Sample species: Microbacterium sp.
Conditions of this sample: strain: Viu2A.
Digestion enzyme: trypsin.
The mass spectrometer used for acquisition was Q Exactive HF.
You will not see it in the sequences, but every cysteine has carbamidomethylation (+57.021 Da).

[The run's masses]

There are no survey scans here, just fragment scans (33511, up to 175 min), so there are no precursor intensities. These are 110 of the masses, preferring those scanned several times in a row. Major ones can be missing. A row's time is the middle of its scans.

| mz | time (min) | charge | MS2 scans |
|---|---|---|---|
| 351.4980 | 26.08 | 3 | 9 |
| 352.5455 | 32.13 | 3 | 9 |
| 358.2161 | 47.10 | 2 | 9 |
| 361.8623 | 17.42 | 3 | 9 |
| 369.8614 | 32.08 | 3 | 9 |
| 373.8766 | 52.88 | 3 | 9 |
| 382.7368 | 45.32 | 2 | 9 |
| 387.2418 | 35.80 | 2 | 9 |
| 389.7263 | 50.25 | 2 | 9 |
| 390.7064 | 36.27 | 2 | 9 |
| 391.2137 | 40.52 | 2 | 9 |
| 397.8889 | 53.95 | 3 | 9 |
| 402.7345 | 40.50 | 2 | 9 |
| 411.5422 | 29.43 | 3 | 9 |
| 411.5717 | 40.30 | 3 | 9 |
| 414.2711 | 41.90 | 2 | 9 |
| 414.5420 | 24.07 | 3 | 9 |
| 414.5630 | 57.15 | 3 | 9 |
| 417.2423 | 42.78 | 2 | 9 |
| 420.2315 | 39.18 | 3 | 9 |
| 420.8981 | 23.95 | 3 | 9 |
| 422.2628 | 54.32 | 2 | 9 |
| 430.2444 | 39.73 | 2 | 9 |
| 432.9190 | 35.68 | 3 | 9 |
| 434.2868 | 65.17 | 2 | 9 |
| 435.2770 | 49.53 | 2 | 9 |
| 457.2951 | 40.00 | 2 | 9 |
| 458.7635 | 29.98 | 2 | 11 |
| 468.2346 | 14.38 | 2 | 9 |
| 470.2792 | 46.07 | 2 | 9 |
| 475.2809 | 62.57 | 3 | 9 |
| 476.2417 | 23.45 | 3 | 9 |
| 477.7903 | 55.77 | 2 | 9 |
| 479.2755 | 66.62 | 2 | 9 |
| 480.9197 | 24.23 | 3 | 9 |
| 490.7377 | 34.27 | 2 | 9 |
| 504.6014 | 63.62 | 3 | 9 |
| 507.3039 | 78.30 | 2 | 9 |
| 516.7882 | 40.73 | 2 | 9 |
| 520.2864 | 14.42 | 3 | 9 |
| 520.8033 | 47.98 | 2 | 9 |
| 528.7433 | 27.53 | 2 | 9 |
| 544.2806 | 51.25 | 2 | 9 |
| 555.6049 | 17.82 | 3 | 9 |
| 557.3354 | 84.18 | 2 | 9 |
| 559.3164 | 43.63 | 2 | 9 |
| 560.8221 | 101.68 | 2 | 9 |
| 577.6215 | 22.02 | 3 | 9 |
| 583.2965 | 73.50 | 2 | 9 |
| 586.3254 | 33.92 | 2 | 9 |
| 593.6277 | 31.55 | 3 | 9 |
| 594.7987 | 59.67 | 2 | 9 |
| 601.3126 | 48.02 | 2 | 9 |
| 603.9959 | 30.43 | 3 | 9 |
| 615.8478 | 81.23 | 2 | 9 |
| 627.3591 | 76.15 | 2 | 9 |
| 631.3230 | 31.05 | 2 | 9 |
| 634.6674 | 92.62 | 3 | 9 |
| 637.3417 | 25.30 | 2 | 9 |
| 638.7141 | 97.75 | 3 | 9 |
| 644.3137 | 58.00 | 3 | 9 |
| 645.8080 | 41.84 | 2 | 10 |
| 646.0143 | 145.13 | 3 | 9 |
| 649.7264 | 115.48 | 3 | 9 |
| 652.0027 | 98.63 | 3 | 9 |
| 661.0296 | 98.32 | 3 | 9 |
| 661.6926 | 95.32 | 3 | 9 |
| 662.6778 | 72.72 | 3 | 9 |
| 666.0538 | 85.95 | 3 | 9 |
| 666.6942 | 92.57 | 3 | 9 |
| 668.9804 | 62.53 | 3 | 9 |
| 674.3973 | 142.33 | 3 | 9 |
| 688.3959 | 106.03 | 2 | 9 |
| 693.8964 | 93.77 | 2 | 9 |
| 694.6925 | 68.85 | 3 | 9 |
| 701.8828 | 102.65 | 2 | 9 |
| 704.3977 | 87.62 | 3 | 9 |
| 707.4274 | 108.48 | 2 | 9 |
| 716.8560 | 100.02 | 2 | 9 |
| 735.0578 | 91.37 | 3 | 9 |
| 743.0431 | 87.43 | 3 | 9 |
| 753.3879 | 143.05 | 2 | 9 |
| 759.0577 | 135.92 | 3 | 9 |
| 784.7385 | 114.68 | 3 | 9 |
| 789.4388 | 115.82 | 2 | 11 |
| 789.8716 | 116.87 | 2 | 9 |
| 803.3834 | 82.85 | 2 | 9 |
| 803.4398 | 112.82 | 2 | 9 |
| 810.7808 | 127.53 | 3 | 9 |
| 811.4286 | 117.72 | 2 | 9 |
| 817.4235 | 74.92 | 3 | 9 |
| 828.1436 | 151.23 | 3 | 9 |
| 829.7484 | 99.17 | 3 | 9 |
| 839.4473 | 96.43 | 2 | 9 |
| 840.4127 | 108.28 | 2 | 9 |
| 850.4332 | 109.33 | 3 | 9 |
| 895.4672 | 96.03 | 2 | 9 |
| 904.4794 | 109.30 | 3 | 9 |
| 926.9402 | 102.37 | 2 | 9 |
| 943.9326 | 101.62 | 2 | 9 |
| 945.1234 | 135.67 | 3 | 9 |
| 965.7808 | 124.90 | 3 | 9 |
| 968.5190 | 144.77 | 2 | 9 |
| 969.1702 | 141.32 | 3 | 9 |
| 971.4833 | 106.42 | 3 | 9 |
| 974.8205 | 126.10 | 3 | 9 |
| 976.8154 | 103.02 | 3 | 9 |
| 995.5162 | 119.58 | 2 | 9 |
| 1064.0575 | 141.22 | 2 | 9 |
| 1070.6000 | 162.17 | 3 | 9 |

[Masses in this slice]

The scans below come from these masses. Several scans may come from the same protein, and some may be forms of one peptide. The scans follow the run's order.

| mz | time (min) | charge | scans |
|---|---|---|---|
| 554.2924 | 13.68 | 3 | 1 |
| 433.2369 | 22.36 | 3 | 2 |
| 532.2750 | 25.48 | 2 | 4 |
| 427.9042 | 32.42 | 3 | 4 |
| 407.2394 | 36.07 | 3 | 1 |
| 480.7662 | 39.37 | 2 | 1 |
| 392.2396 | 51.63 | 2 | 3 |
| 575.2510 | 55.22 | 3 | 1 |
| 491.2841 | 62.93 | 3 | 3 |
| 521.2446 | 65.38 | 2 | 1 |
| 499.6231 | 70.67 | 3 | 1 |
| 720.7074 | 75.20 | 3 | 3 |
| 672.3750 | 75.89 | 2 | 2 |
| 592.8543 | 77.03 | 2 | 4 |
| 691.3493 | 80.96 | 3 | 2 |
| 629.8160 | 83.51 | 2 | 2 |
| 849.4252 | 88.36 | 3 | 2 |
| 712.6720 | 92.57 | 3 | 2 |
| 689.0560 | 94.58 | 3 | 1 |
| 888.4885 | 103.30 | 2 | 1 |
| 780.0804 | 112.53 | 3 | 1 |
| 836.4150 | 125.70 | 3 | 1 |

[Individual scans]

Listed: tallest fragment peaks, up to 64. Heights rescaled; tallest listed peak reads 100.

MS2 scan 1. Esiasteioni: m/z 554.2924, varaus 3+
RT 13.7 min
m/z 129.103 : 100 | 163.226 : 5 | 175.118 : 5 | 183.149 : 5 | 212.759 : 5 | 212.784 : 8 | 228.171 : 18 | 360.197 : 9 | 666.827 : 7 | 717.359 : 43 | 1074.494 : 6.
Peak labels:
y(1) +R 175.118
y(3) +NA 360.197
y(11)++ 666.827
y(12)++ +T 717.359
b(2) +VK 228.171
Sequence: VKTLTEQTREDNAR
Estimated confidence: high
Protein: Glucosamine-6-phosphate deaminase (nagB, A0ACD4B915, Microbacterium maritypicum)

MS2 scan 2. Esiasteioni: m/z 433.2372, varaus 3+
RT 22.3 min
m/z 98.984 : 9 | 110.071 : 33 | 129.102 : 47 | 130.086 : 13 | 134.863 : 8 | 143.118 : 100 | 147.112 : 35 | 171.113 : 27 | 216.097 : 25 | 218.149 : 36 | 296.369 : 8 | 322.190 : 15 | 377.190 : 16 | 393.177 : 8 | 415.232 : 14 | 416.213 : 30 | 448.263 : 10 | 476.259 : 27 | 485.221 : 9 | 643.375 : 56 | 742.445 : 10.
Peak labels:
y(1) +K 147.112
y(2) +A 218.149
y(7) 643.375
y(7)++ 322.190
y(8) +V 742.445
b(2) +AV 171.113
y(1)-H2O 129.102
y(1)-NH3 130.086
a(2) 143.118
immonium H 110.071
Sequence: AVM[Oxidation]THVPGTVAAK
Estimated confidence: high
Protein: 4-hydroxy-tetrahydrodipicolinate synthase (dapA, A0ACD4B237, Microbacterium maritypicum)

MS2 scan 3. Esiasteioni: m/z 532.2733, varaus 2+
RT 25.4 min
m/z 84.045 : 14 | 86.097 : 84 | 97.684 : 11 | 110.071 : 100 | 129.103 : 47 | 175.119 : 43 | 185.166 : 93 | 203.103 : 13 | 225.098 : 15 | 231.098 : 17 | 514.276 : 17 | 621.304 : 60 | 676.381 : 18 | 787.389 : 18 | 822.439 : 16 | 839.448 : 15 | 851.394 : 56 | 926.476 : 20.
Peak labels:
y(1) +R 175.119
y(5) 676.381
y(6) +Y 839.448
y(7) +S 926.476
b(2) +HS 225.098
immonium Q-NH3 84.045
immonium L/I 86.097
immonium H 110.071
Sequence: HSYPIYQR
Estimated confidence: high
Protein: SnoaL-like domain-containing protein (F6W70_12085, A0AAD3X2D9, Microbacterium maritypicum)

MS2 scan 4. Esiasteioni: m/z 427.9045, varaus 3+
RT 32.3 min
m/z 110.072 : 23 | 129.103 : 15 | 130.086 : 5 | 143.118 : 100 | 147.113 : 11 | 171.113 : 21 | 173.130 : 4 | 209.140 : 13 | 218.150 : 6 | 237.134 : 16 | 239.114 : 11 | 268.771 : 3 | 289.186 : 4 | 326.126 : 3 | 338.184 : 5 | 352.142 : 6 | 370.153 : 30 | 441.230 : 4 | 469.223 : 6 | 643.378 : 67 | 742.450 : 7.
Compared with scan 2, this peptide measures about 16.00 Da lighter. Recurring here: scan 2's b(2), y(1), y(2), y(7) and y(8).
Peak labels:
y(1) +K 147.113
y(2) +A 218.150
y(3) +A 289.186
y(7) 643.378
y(8) +V 742.450
b(2) +AV 171.113
y(1)-H2O 129.103
y(1)-NH3 130.086
a(2) 143.118
internal-HV-CO 209.140
internal-HV 237.134
internal-TH 239.114
internal-THV 338.184
internal-MTH-H2O 352.142
internal-MTH 370.153
internal-VMTH 469.223
immonium H 110.072
Sequence: AVMTHVPGTVAAK
Estimated confidence: very high
Protein: 4-hydroxy-tetrahydrodipicolinate synthase (dapA, A0ACD4B237, Microbacterium maritypicum)

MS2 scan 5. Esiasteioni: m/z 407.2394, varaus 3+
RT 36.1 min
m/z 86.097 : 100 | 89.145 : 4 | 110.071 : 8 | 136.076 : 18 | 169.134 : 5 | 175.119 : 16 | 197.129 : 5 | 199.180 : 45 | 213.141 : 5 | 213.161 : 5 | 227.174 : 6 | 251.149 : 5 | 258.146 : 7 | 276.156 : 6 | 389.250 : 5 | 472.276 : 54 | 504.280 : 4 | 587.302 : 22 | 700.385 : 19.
Peak labels:
y(1) +R 175.119
y(5) 587.302
y(6) +L 700.385
y(9)++ +HLG 504.280
b(2) +IV 213.161
internal-HL 251.149
immonium L/I 86.097
immonium H 110.071
Sequence: IVHLGLGAFHR
Estimated confidence: high
Protein: Mannitol-1-phosphate 5-dehydrogenase (NS220_06340, A0A147EYJ6, Microbacterium testaceum)

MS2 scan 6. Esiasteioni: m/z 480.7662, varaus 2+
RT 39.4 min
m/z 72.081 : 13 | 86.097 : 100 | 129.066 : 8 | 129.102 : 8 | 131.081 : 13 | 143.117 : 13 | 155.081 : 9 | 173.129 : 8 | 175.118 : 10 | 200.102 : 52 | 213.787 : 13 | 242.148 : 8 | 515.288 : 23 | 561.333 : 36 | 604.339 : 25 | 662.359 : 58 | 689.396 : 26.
Peak labels:
y(1) +R 175.118
y(5) 515.288
y(6) +F 662.359
b(2) +GA 129.066
b(3) +A 200.102
internal-AAV 242.148
immonium V 72.081
Sequence: GAAVFTAPAR
Estimated confidence: very high
Protein: Alpha/beta hydrolase (F6W70_11400, A0AAD3X264, Microbacterium maritypicum)

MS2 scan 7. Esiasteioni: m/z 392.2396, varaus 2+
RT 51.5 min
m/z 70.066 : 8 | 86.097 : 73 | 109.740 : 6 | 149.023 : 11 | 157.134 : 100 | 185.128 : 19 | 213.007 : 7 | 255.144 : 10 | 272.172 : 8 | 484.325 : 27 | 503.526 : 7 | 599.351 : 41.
Peak labels:
y(2) +PR 272.172
y(4) +VL 484.325
y(5) +D 599.351
b(2) +AI 185.128
y(2)-NH3 255.144
a(2) 157.134
immonium P 70.066
immonium L/I 86.097
Sequence: AIDVLPR
Estimated confidence: very high
Protein: Class I SAM-dependent methyltransferase (PWF71_10995, A0AAJ5SHE0, Microbacterium maritypicum)

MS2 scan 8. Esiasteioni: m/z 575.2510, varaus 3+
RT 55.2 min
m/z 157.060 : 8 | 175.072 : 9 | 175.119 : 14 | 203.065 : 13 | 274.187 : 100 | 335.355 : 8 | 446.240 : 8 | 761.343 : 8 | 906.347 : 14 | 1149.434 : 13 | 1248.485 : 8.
Peak labels:
y(1) +R 175.119
y(2) +V 274.187
y(4) +GD 446.240
y(13)++ 761.343
b(2) +SD 203.065
a(2) 175.072
Sequence: SDVQDMRDMAEGDVR
Estimated confidence: high
Protein: Phenylalanine--tRNA ligase alpha subunit (pheS, A0A4Y4B6A5, Microbacterium maritypicum)

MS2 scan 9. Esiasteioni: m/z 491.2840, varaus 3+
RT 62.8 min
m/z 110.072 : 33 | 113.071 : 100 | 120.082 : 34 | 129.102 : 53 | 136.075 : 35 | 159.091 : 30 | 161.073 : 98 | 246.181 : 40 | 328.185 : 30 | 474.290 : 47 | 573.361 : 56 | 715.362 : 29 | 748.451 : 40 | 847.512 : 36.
Peak labels:
y(2) +VK 246.181
y(4) +LD 474.290
y(5) +V 573.361
b(7) 715.362
y(1)-H2O 129.102
internal-VLD 328.185
Sequence: KIAEGTDALVLDVK
Estimated confidence: high
Protein: Thymidine phosphorylase (NMQ05_06255, A0ACD4B9M8, Microbacterium maritypicum)

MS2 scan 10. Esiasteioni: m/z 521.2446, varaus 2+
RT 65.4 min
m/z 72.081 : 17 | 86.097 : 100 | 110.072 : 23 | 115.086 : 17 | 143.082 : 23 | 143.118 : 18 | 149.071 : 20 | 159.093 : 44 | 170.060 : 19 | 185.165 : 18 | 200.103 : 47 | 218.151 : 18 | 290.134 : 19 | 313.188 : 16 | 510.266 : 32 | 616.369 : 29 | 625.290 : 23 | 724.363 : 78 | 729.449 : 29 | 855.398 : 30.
Peak labels:
y(4) 510.266
y(5) +D 625.290
y(6) +V 724.363
y(7) +M 855.398
a(2) 290.134
immonium V 72.081
immonium W 159.093
Sequence: WMVDAYTR
Estimated confidence: very high
Protein: Thymidine phosphorylase (NMQ05_06255, A0ACD4B9M8, Microbacterium maritypicum)
Probable co-eluting peptide: AAGLIVIADAK, 2+, precursor 521.32. Ions: b(2) 143.082, b(3) 200.103, y(2) 218.151, b(4) 313.188, y(6) 616.369, y(7) 729.449

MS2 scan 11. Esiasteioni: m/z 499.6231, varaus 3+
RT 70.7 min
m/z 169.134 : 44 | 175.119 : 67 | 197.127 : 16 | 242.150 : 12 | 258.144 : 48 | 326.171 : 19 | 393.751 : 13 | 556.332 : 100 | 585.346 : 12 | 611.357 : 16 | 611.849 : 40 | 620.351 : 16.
Peak labels:
y(1) +R 175.119
y(7)++ 393.751
y(10)++ +PVE 556.332
b(3) +SGI 258.144
y(5)-NH3 585.346
y(11)-H2O++ 611.357
y(11)-NH3++ 611.849
internal-PV-CO 169.134
internal-PV 197.127
internal-IQ 242.150
internal-PVE 326.171
Sequence: SGIQPVEIASALRR
Estimated confidence: high
Protein: DUF2662 domain-containing protein (F6W70_16695, A0AAD3X210, Microbacterium maritypicum)

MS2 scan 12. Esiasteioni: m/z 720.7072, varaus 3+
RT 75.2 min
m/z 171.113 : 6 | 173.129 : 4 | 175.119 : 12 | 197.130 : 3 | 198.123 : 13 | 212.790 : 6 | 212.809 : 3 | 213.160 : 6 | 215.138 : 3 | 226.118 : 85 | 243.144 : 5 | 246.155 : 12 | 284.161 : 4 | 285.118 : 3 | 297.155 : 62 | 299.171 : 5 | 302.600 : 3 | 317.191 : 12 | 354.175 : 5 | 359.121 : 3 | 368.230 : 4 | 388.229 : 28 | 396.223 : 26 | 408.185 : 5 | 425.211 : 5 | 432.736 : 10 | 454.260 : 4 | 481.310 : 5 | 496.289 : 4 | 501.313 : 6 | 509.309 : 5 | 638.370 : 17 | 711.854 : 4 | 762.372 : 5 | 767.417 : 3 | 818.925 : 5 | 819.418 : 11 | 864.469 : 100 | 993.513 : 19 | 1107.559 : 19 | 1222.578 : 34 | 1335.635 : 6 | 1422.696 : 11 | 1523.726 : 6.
Peak labels:
y(1) +R 175.119
y(2) +A 246.155
y(3) +A 317.191
y(4) +A 388.229
y(5) +L 501.313
y(6) +H 638.370
y(7) +E 767.417
y(8) +P 864.469
y(8)++ 432.736
y(9) +E 993.513
y(10) +N 1107.559
y(11) +D 1222.578
y(13) +SI 1422.696
y(13)++ 711.854
y(14) +T 1523.726
y(14)++ 762.372
y(15)++ +L 818.925
b(3) +GAP 226.118
b(4) +Q 354.175
b(5) +A 425.211
b(5)-NH3 408.185
a(3) 198.123
internal-AV 171.113
internal-VL 213.160
internal-LT 215.138
internal-APQ 297.155
internal-QAV 299.171
internal-DNE 359.121
internal-PQAV 396.223
internal-PQAVL 509.309
Sequence: GAPQAVLTSIDNEPEHLAAAR
Estimated confidence: very high
Protein: Class I SAM-dependent methyltransferase (PWF71_10995, A0AAJ5SHE0, Microbacterium maritypicum)

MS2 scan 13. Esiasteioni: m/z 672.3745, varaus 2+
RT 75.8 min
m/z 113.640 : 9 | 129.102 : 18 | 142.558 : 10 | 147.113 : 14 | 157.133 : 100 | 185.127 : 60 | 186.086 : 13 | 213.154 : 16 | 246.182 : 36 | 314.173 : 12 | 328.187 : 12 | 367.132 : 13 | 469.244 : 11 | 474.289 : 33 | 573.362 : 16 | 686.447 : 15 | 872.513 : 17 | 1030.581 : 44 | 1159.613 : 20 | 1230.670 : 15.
Relative to scan 9, the neutral mass is about 128.10 Da lighter. Shared peaks include that scan's y(2), y(4) and y(5).
Peak labels:
y(1) +K 147.113
y(2) +V 246.182
y(4) +LD 474.289
y(5) +V 573.362
y(6) +L 686.447
y(8) +DA 872.513
y(10) +GT 1030.581
y(11) +E 1159.613
y(12) +A 1230.670
b(2) +IA 185.127
b(3) +E 314.173
y(1)-H2O 129.102
a(2) 157.133
internal-VLD 328.187
Sequence: IAEGTDALVLDVK
Estimated confidence: very high
Protein: Thymidine phosphorylase (NMQ05_06255, A0ACD4B9M8, Microbacterium maritypicum)

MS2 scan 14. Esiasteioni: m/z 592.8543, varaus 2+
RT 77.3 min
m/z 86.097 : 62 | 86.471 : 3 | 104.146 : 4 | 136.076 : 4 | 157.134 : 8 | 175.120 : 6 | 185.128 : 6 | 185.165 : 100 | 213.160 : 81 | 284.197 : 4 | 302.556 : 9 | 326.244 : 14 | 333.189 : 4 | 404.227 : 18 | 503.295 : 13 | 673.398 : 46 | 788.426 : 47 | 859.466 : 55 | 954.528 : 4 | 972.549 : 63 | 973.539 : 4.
Peak labels:
y(1) +R 175.120
y(3) +AS 333.189
y(4) +A 404.227
y(5) +V 503.295
y(7) +GL 673.398
y(8) +D 788.426
y(9) +A 859.466
y(10) +L 972.549
b(2) +LV 213.160
b(3) +L 326.244
y(10)-H2O 954.528
a(2) 185.165
internal-LA-CO 157.134
internal-LA 185.128
internal-VLA 284.197
immonium L/I 86.097
Sequence: LVLADGLVAASR
Estimated confidence: very high
Protein: Probable cytosol aminopeptidase (pepA, A0AAJ5VE59, Microbacterium maritypicum)

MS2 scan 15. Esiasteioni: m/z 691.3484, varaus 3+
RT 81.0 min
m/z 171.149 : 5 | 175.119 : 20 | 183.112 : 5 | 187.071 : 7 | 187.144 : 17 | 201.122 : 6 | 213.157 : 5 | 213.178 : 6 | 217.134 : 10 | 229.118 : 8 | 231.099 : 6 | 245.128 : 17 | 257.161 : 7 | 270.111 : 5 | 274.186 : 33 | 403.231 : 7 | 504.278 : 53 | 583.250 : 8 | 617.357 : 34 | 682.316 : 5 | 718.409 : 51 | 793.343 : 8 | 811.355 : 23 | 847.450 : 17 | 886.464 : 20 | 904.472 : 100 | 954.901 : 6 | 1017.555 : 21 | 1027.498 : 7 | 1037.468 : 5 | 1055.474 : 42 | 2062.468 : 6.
Peak labels:
y(1) +R 175.119
y(2) +V 274.186
y(3) +E 403.231
y(4) +T 504.278
y(5) +L 617.357
y(6) +T 718.409
y(7) +E 847.450
y(8) +G 904.472
y(9) +L 1017.555
b(2) +LD 229.118
b(7) 682.316
b(8) +E 811.355
b(10) +PF 1055.474
y(2)-NH3 257.161
y(8)-H2O 886.464
b(8)-H2O 793.343
b(10)-H2O 1037.468
a(2) 201.122
internal-GE 187.071
internal-PF-CO 217.134
internal-TE 231.099
internal-PF 245.128
Sequence: LDGASHTEPFLGETLTEVR
Estimated confidence: very high
Protein: GNAT family N-acetyltransferase (F6W70_01710, A0AAD3ZYN5, Microbacterium maritypicum)

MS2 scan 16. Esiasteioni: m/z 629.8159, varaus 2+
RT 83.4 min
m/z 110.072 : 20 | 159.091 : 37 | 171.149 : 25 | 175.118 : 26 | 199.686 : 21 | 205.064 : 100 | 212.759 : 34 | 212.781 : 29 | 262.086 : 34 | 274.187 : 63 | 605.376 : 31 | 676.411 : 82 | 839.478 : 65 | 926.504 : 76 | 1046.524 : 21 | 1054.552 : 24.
Peak labels:
y(1) +R 175.118
y(5) 605.376
y(6) +A 676.411
y(7) +Y 839.478
y(8) +S 926.504
y(10) +GA 1054.552
b(2) +M[Oxidation]G 205.064
b(3) +G 262.086
Sequence: M[Oxidation]GGASYAGLFLR
Estimated confidence: very high
Protein: Probable cytosol aminopeptidase (pepA, A0AAJ5VE59, Microbacterium maritypicum)

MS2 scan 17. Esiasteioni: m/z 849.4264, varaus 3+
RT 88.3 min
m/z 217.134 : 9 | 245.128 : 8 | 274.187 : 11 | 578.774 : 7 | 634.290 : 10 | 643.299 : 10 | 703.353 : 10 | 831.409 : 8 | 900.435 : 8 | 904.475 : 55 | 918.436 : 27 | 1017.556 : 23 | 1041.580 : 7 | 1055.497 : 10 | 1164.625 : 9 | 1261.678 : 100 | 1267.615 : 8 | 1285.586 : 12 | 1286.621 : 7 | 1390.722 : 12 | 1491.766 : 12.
Against scan 15, this peptide measures about 474.23 Da heavier. Recurring here: that scan's y(2), y(8) and y(9). Moved by the same mass: that scan's b(2) to 703.353 (b(6) here), b(8) to 1285.586 (b(12) here).
Peak labels:
y(2) +VR 274.187
y(8) 904.475
y(9) +L 1017.556
y(10) +F 1164.625
y(11) +P 1261.678
y(12) +E 1390.722
y(13) +T 1491.766
b(6) 703.353
b(8) +GA 831.409
b(9) +S 918.436
b(10) +H 1055.497
b(11)++ +T 578.774
b(12) +E 1285.586
b(12)++ 643.299
b(9)-H2O 900.435
b(12)-H2O++ 634.290
internal-PF-CO 217.134
internal-PF 245.128
Sequence: NGFRLDGASHTEPFLGETLTEVR
Estimated confidence: high
Protein: GNAT family N-acetyltransferase (F6W70_01710, A0AAD3ZYN5, Microbacterium maritypicum)

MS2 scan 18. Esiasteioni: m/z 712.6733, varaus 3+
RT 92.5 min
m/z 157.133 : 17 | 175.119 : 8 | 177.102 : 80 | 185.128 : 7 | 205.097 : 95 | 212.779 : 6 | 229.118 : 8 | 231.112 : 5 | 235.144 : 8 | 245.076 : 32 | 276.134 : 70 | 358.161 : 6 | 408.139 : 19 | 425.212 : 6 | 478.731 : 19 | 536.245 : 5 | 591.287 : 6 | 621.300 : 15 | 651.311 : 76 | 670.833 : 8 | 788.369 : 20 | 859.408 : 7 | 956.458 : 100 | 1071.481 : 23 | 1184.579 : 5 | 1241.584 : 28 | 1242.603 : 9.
Peak labels:
y(1) +R 175.119
y(3) +SY 425.212
y(5) +PE 651.311
y(6) +H 788.369
y(7) +A 859.408
y(8) +P 956.458
y(8)++ 478.731
y(9) +D 1071.481
y(9)++ 536.245
y(10) +I 1184.579
y(11) +G 1241.584
y(11)++ 621.300
y(12)++ +V 670.833
b(2) +GF 205.097
b(3) +A 276.134
a(2) 177.102
internal-AL-CO 157.133
internal-AL 185.128
internal-LD 229.118
internal-DE 245.076
internal-LDE 358.161
internal-DEY 408.139
Sequence: GFALDEYVGIDPAHPESYR
Estimated confidence: very high
Protein: Glucosamine-6-phosphate deaminase (nagB, A0ACD4B915, Microbacterium maritypicum)

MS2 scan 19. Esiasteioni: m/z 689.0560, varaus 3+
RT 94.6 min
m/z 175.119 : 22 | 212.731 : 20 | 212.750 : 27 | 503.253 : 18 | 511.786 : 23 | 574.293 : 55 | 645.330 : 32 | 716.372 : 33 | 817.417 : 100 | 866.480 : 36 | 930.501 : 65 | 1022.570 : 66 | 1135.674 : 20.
Peak labels:
y(1) +R 175.119
y(4) +QAE 503.253
y(5) +A 574.293
y(6) +A 645.330
y(7) +A 716.372
y(8) +T 817.417
y(9) +I 930.501
b(9) 866.480
b(11) +VG 1022.570
b(11)++ 511.786
b(12) +L 1135.674
Sequence: QGGRIPVSAVGLITAAAQAER
Estimated confidence: high
Protein: Oxidoreductase (MLI01_14720, A0A4Y4B8P7, Microbacterium maritypicum)

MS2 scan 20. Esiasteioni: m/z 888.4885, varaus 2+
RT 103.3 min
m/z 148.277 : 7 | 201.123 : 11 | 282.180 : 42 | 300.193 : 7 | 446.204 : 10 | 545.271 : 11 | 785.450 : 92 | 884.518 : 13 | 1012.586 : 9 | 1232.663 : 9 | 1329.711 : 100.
Peak labels:
y(7) 785.450
y(8) +V 884.518
y(9) +Q 1012.586
y(11) +GY 1232.663
y(12) +P 1329.711
b(2) +IS 201.123
b(3) +V 300.193
b(3)-H2O 282.180
internal-PGYQ 446.204
internal-PGYQV 545.271
Sequence: ISVFPGYQVPLAETVR
Estimated confidence: high
Protein: Oxidoreductase (MLI01_14720, A0A4Y4B8P7, Microbacterium maritypicum)

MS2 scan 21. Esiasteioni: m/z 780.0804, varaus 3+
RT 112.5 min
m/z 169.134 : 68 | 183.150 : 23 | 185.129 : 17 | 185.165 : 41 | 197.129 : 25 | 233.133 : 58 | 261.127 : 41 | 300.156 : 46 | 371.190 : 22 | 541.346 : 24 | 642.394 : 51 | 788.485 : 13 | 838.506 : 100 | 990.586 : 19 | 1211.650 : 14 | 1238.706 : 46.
Peak labels:
y(5) 541.346
y(6) +T 642.394
b(2) +AL 185.129
b(3) +D 300.156
b(4) +A 371.190
internal-PV-CO 169.134
internal-PV 197.129
Sequence: ALDALEGSWAIGDEAPVTGPIVR at M+1
Estimated confidence: high
Protein: Thymidine phosphorylase (NMQ05_06255, A0ACD4B9M8, Microbacterium maritypicum)

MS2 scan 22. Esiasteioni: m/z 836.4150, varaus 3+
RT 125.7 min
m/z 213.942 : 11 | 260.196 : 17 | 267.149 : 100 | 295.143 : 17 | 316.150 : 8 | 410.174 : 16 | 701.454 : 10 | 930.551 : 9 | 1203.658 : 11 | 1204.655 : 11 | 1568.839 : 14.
Peak labels:
y(2) +LK 260.196
y(7) 701.454
y(9) +TQ 930.551
y(11) +CI 1203.658
y(14) +PMH 1568.839
b(2) +FF 295.143
b(3) +D 410.174
a(2) 267.149
internal-DSI 316.150
y(11) isotope 1204.655
Sequence: FFDSIDDVPMHCITQGLGTILK
Estimated confidence: high
Protein: Glucosamine-6-phosphate deaminase (nagB, A0ACD4B915, Microbacterium maritypicum)

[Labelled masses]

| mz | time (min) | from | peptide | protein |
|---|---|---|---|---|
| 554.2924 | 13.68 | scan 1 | VKTLTEQTREDNAR | nagB |
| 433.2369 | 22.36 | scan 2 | AVM[Oxidation]THVPGTVAAK | dapA |
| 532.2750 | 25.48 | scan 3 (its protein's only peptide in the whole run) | HSYPIYQR | SnoaL-like domain-containing protein (A0AAD3X2D9) (rests on one peptide) |
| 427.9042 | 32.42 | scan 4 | AVMTHVPGTVAAK | dapA |
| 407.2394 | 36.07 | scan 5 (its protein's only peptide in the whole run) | IVHLGLGAFHR | Mannitol-1-phosphate 5-dehydrogenase (A0A147EYJ6) (rests on one peptide) |
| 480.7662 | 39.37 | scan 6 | GAAVFTAPAR | Alpha/beta hydrolase (A0AAD3X264) |
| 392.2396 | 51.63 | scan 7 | AIDVLPR | Class I SAM-dependent methyltransferase (A0AAJ5SHE0) |
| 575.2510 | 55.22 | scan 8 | SDVQDMRDMAEGDVR | pheS |
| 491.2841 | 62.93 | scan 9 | KIAEGTDALVLDVK | Thymidine phosphorylase (A0ACD4B9M8) |
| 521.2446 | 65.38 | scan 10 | WMVDAYTR | Thymidine phosphorylase (A0ACD4B9M8) |
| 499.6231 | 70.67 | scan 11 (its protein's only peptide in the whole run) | SGIQPVEIASALRR | DUF2662 domain-containing protein (A0AAD3X210) (rests on one peptide) |
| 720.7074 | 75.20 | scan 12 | GAPQAVLTSIDNEPEHLAAAR | Class I SAM-dependent methyltransferase (A0AAJ5SHE0) |
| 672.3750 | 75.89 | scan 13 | IAEGTDALVLDVK | Thymidine phosphorylase (A0ACD4B9M8) |
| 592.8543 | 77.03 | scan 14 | LVLADGLVAASR | pepA |
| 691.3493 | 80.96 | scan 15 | LDGASHTEPFLGETLTEVR | GNAT family N-acetyltransferase (A0AAD3ZYN5) |
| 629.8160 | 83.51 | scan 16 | M[Oxidation]GGASYAGLFLR | pepA |
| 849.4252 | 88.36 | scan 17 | NGFRLDGASHTEPFLGETLTEVR | GNAT family N-acetyltransferase (A0AAD3ZYN5) |
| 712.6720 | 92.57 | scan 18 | GFALDEYVGIDPAHPESYR | nagB |
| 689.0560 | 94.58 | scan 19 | QGGRIPVSAVGLITAAAQAER | Oxidoreductase (A0A4Y4B8P7) |
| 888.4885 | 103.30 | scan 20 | ISVFPGYQVPLAETVR | Oxidoreductase (A0A4Y4B8P7) |
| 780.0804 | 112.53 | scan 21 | ALDALEGSWAIGDEAPVTGPIVR at M+1 | Thymidine phosphorylase (A0ACD4B9M8) |
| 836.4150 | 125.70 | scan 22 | FFDSIDDVPMHCITQGLGTILK | nagB |

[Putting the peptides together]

- Scans 1, 18 and 22: 3 peptides of Glucosamine-6-phosphate deaminase (nagB, A0ACD4B915, Microbacterium maritypicum). These scans cover residues 62-80 and 153-188 of its 259 residues.
- Scans 7 and 12: 2 peptides of Class I SAM-dependent methyltransferase (PWF71_10995, A0AAJ5SHE0, Microbacterium maritypicum). These scans cover residues 73-93 and 113-119 of its 212 residues.
- Scans 9, 10, 13 and 21: 4 peptides of Thymidine phosphorylase (NMQ05_06255, A0ACD4B9M8, Microbacterium maritypicum). These scans cover residues 35-42, 201-214 and 410-432 of its 437 residues.
- Scans 14 and 16: 2 peptides of Probable cytosol aminopeptidase (pepA, A0AAJ5VE59, Microbacterium maritypicum). These scans cover residues 332-343 and 420-431 of its 490 residues.
- Scans 15 and 17: 2 peptides of GNAT family N-acetyltransferase (F6W70_01710, A0AAD3ZYN5, Microbacterium maritypicum). These scans cover residues 172-194 of its 198 residues.
- Scans 19 and 20: 2 peptides of Oxidoreductase (MLI01_14720, A0A4Y4B8P7, Microbacterium maritypicum). These scans cover residues 273-309 of its 355 residues.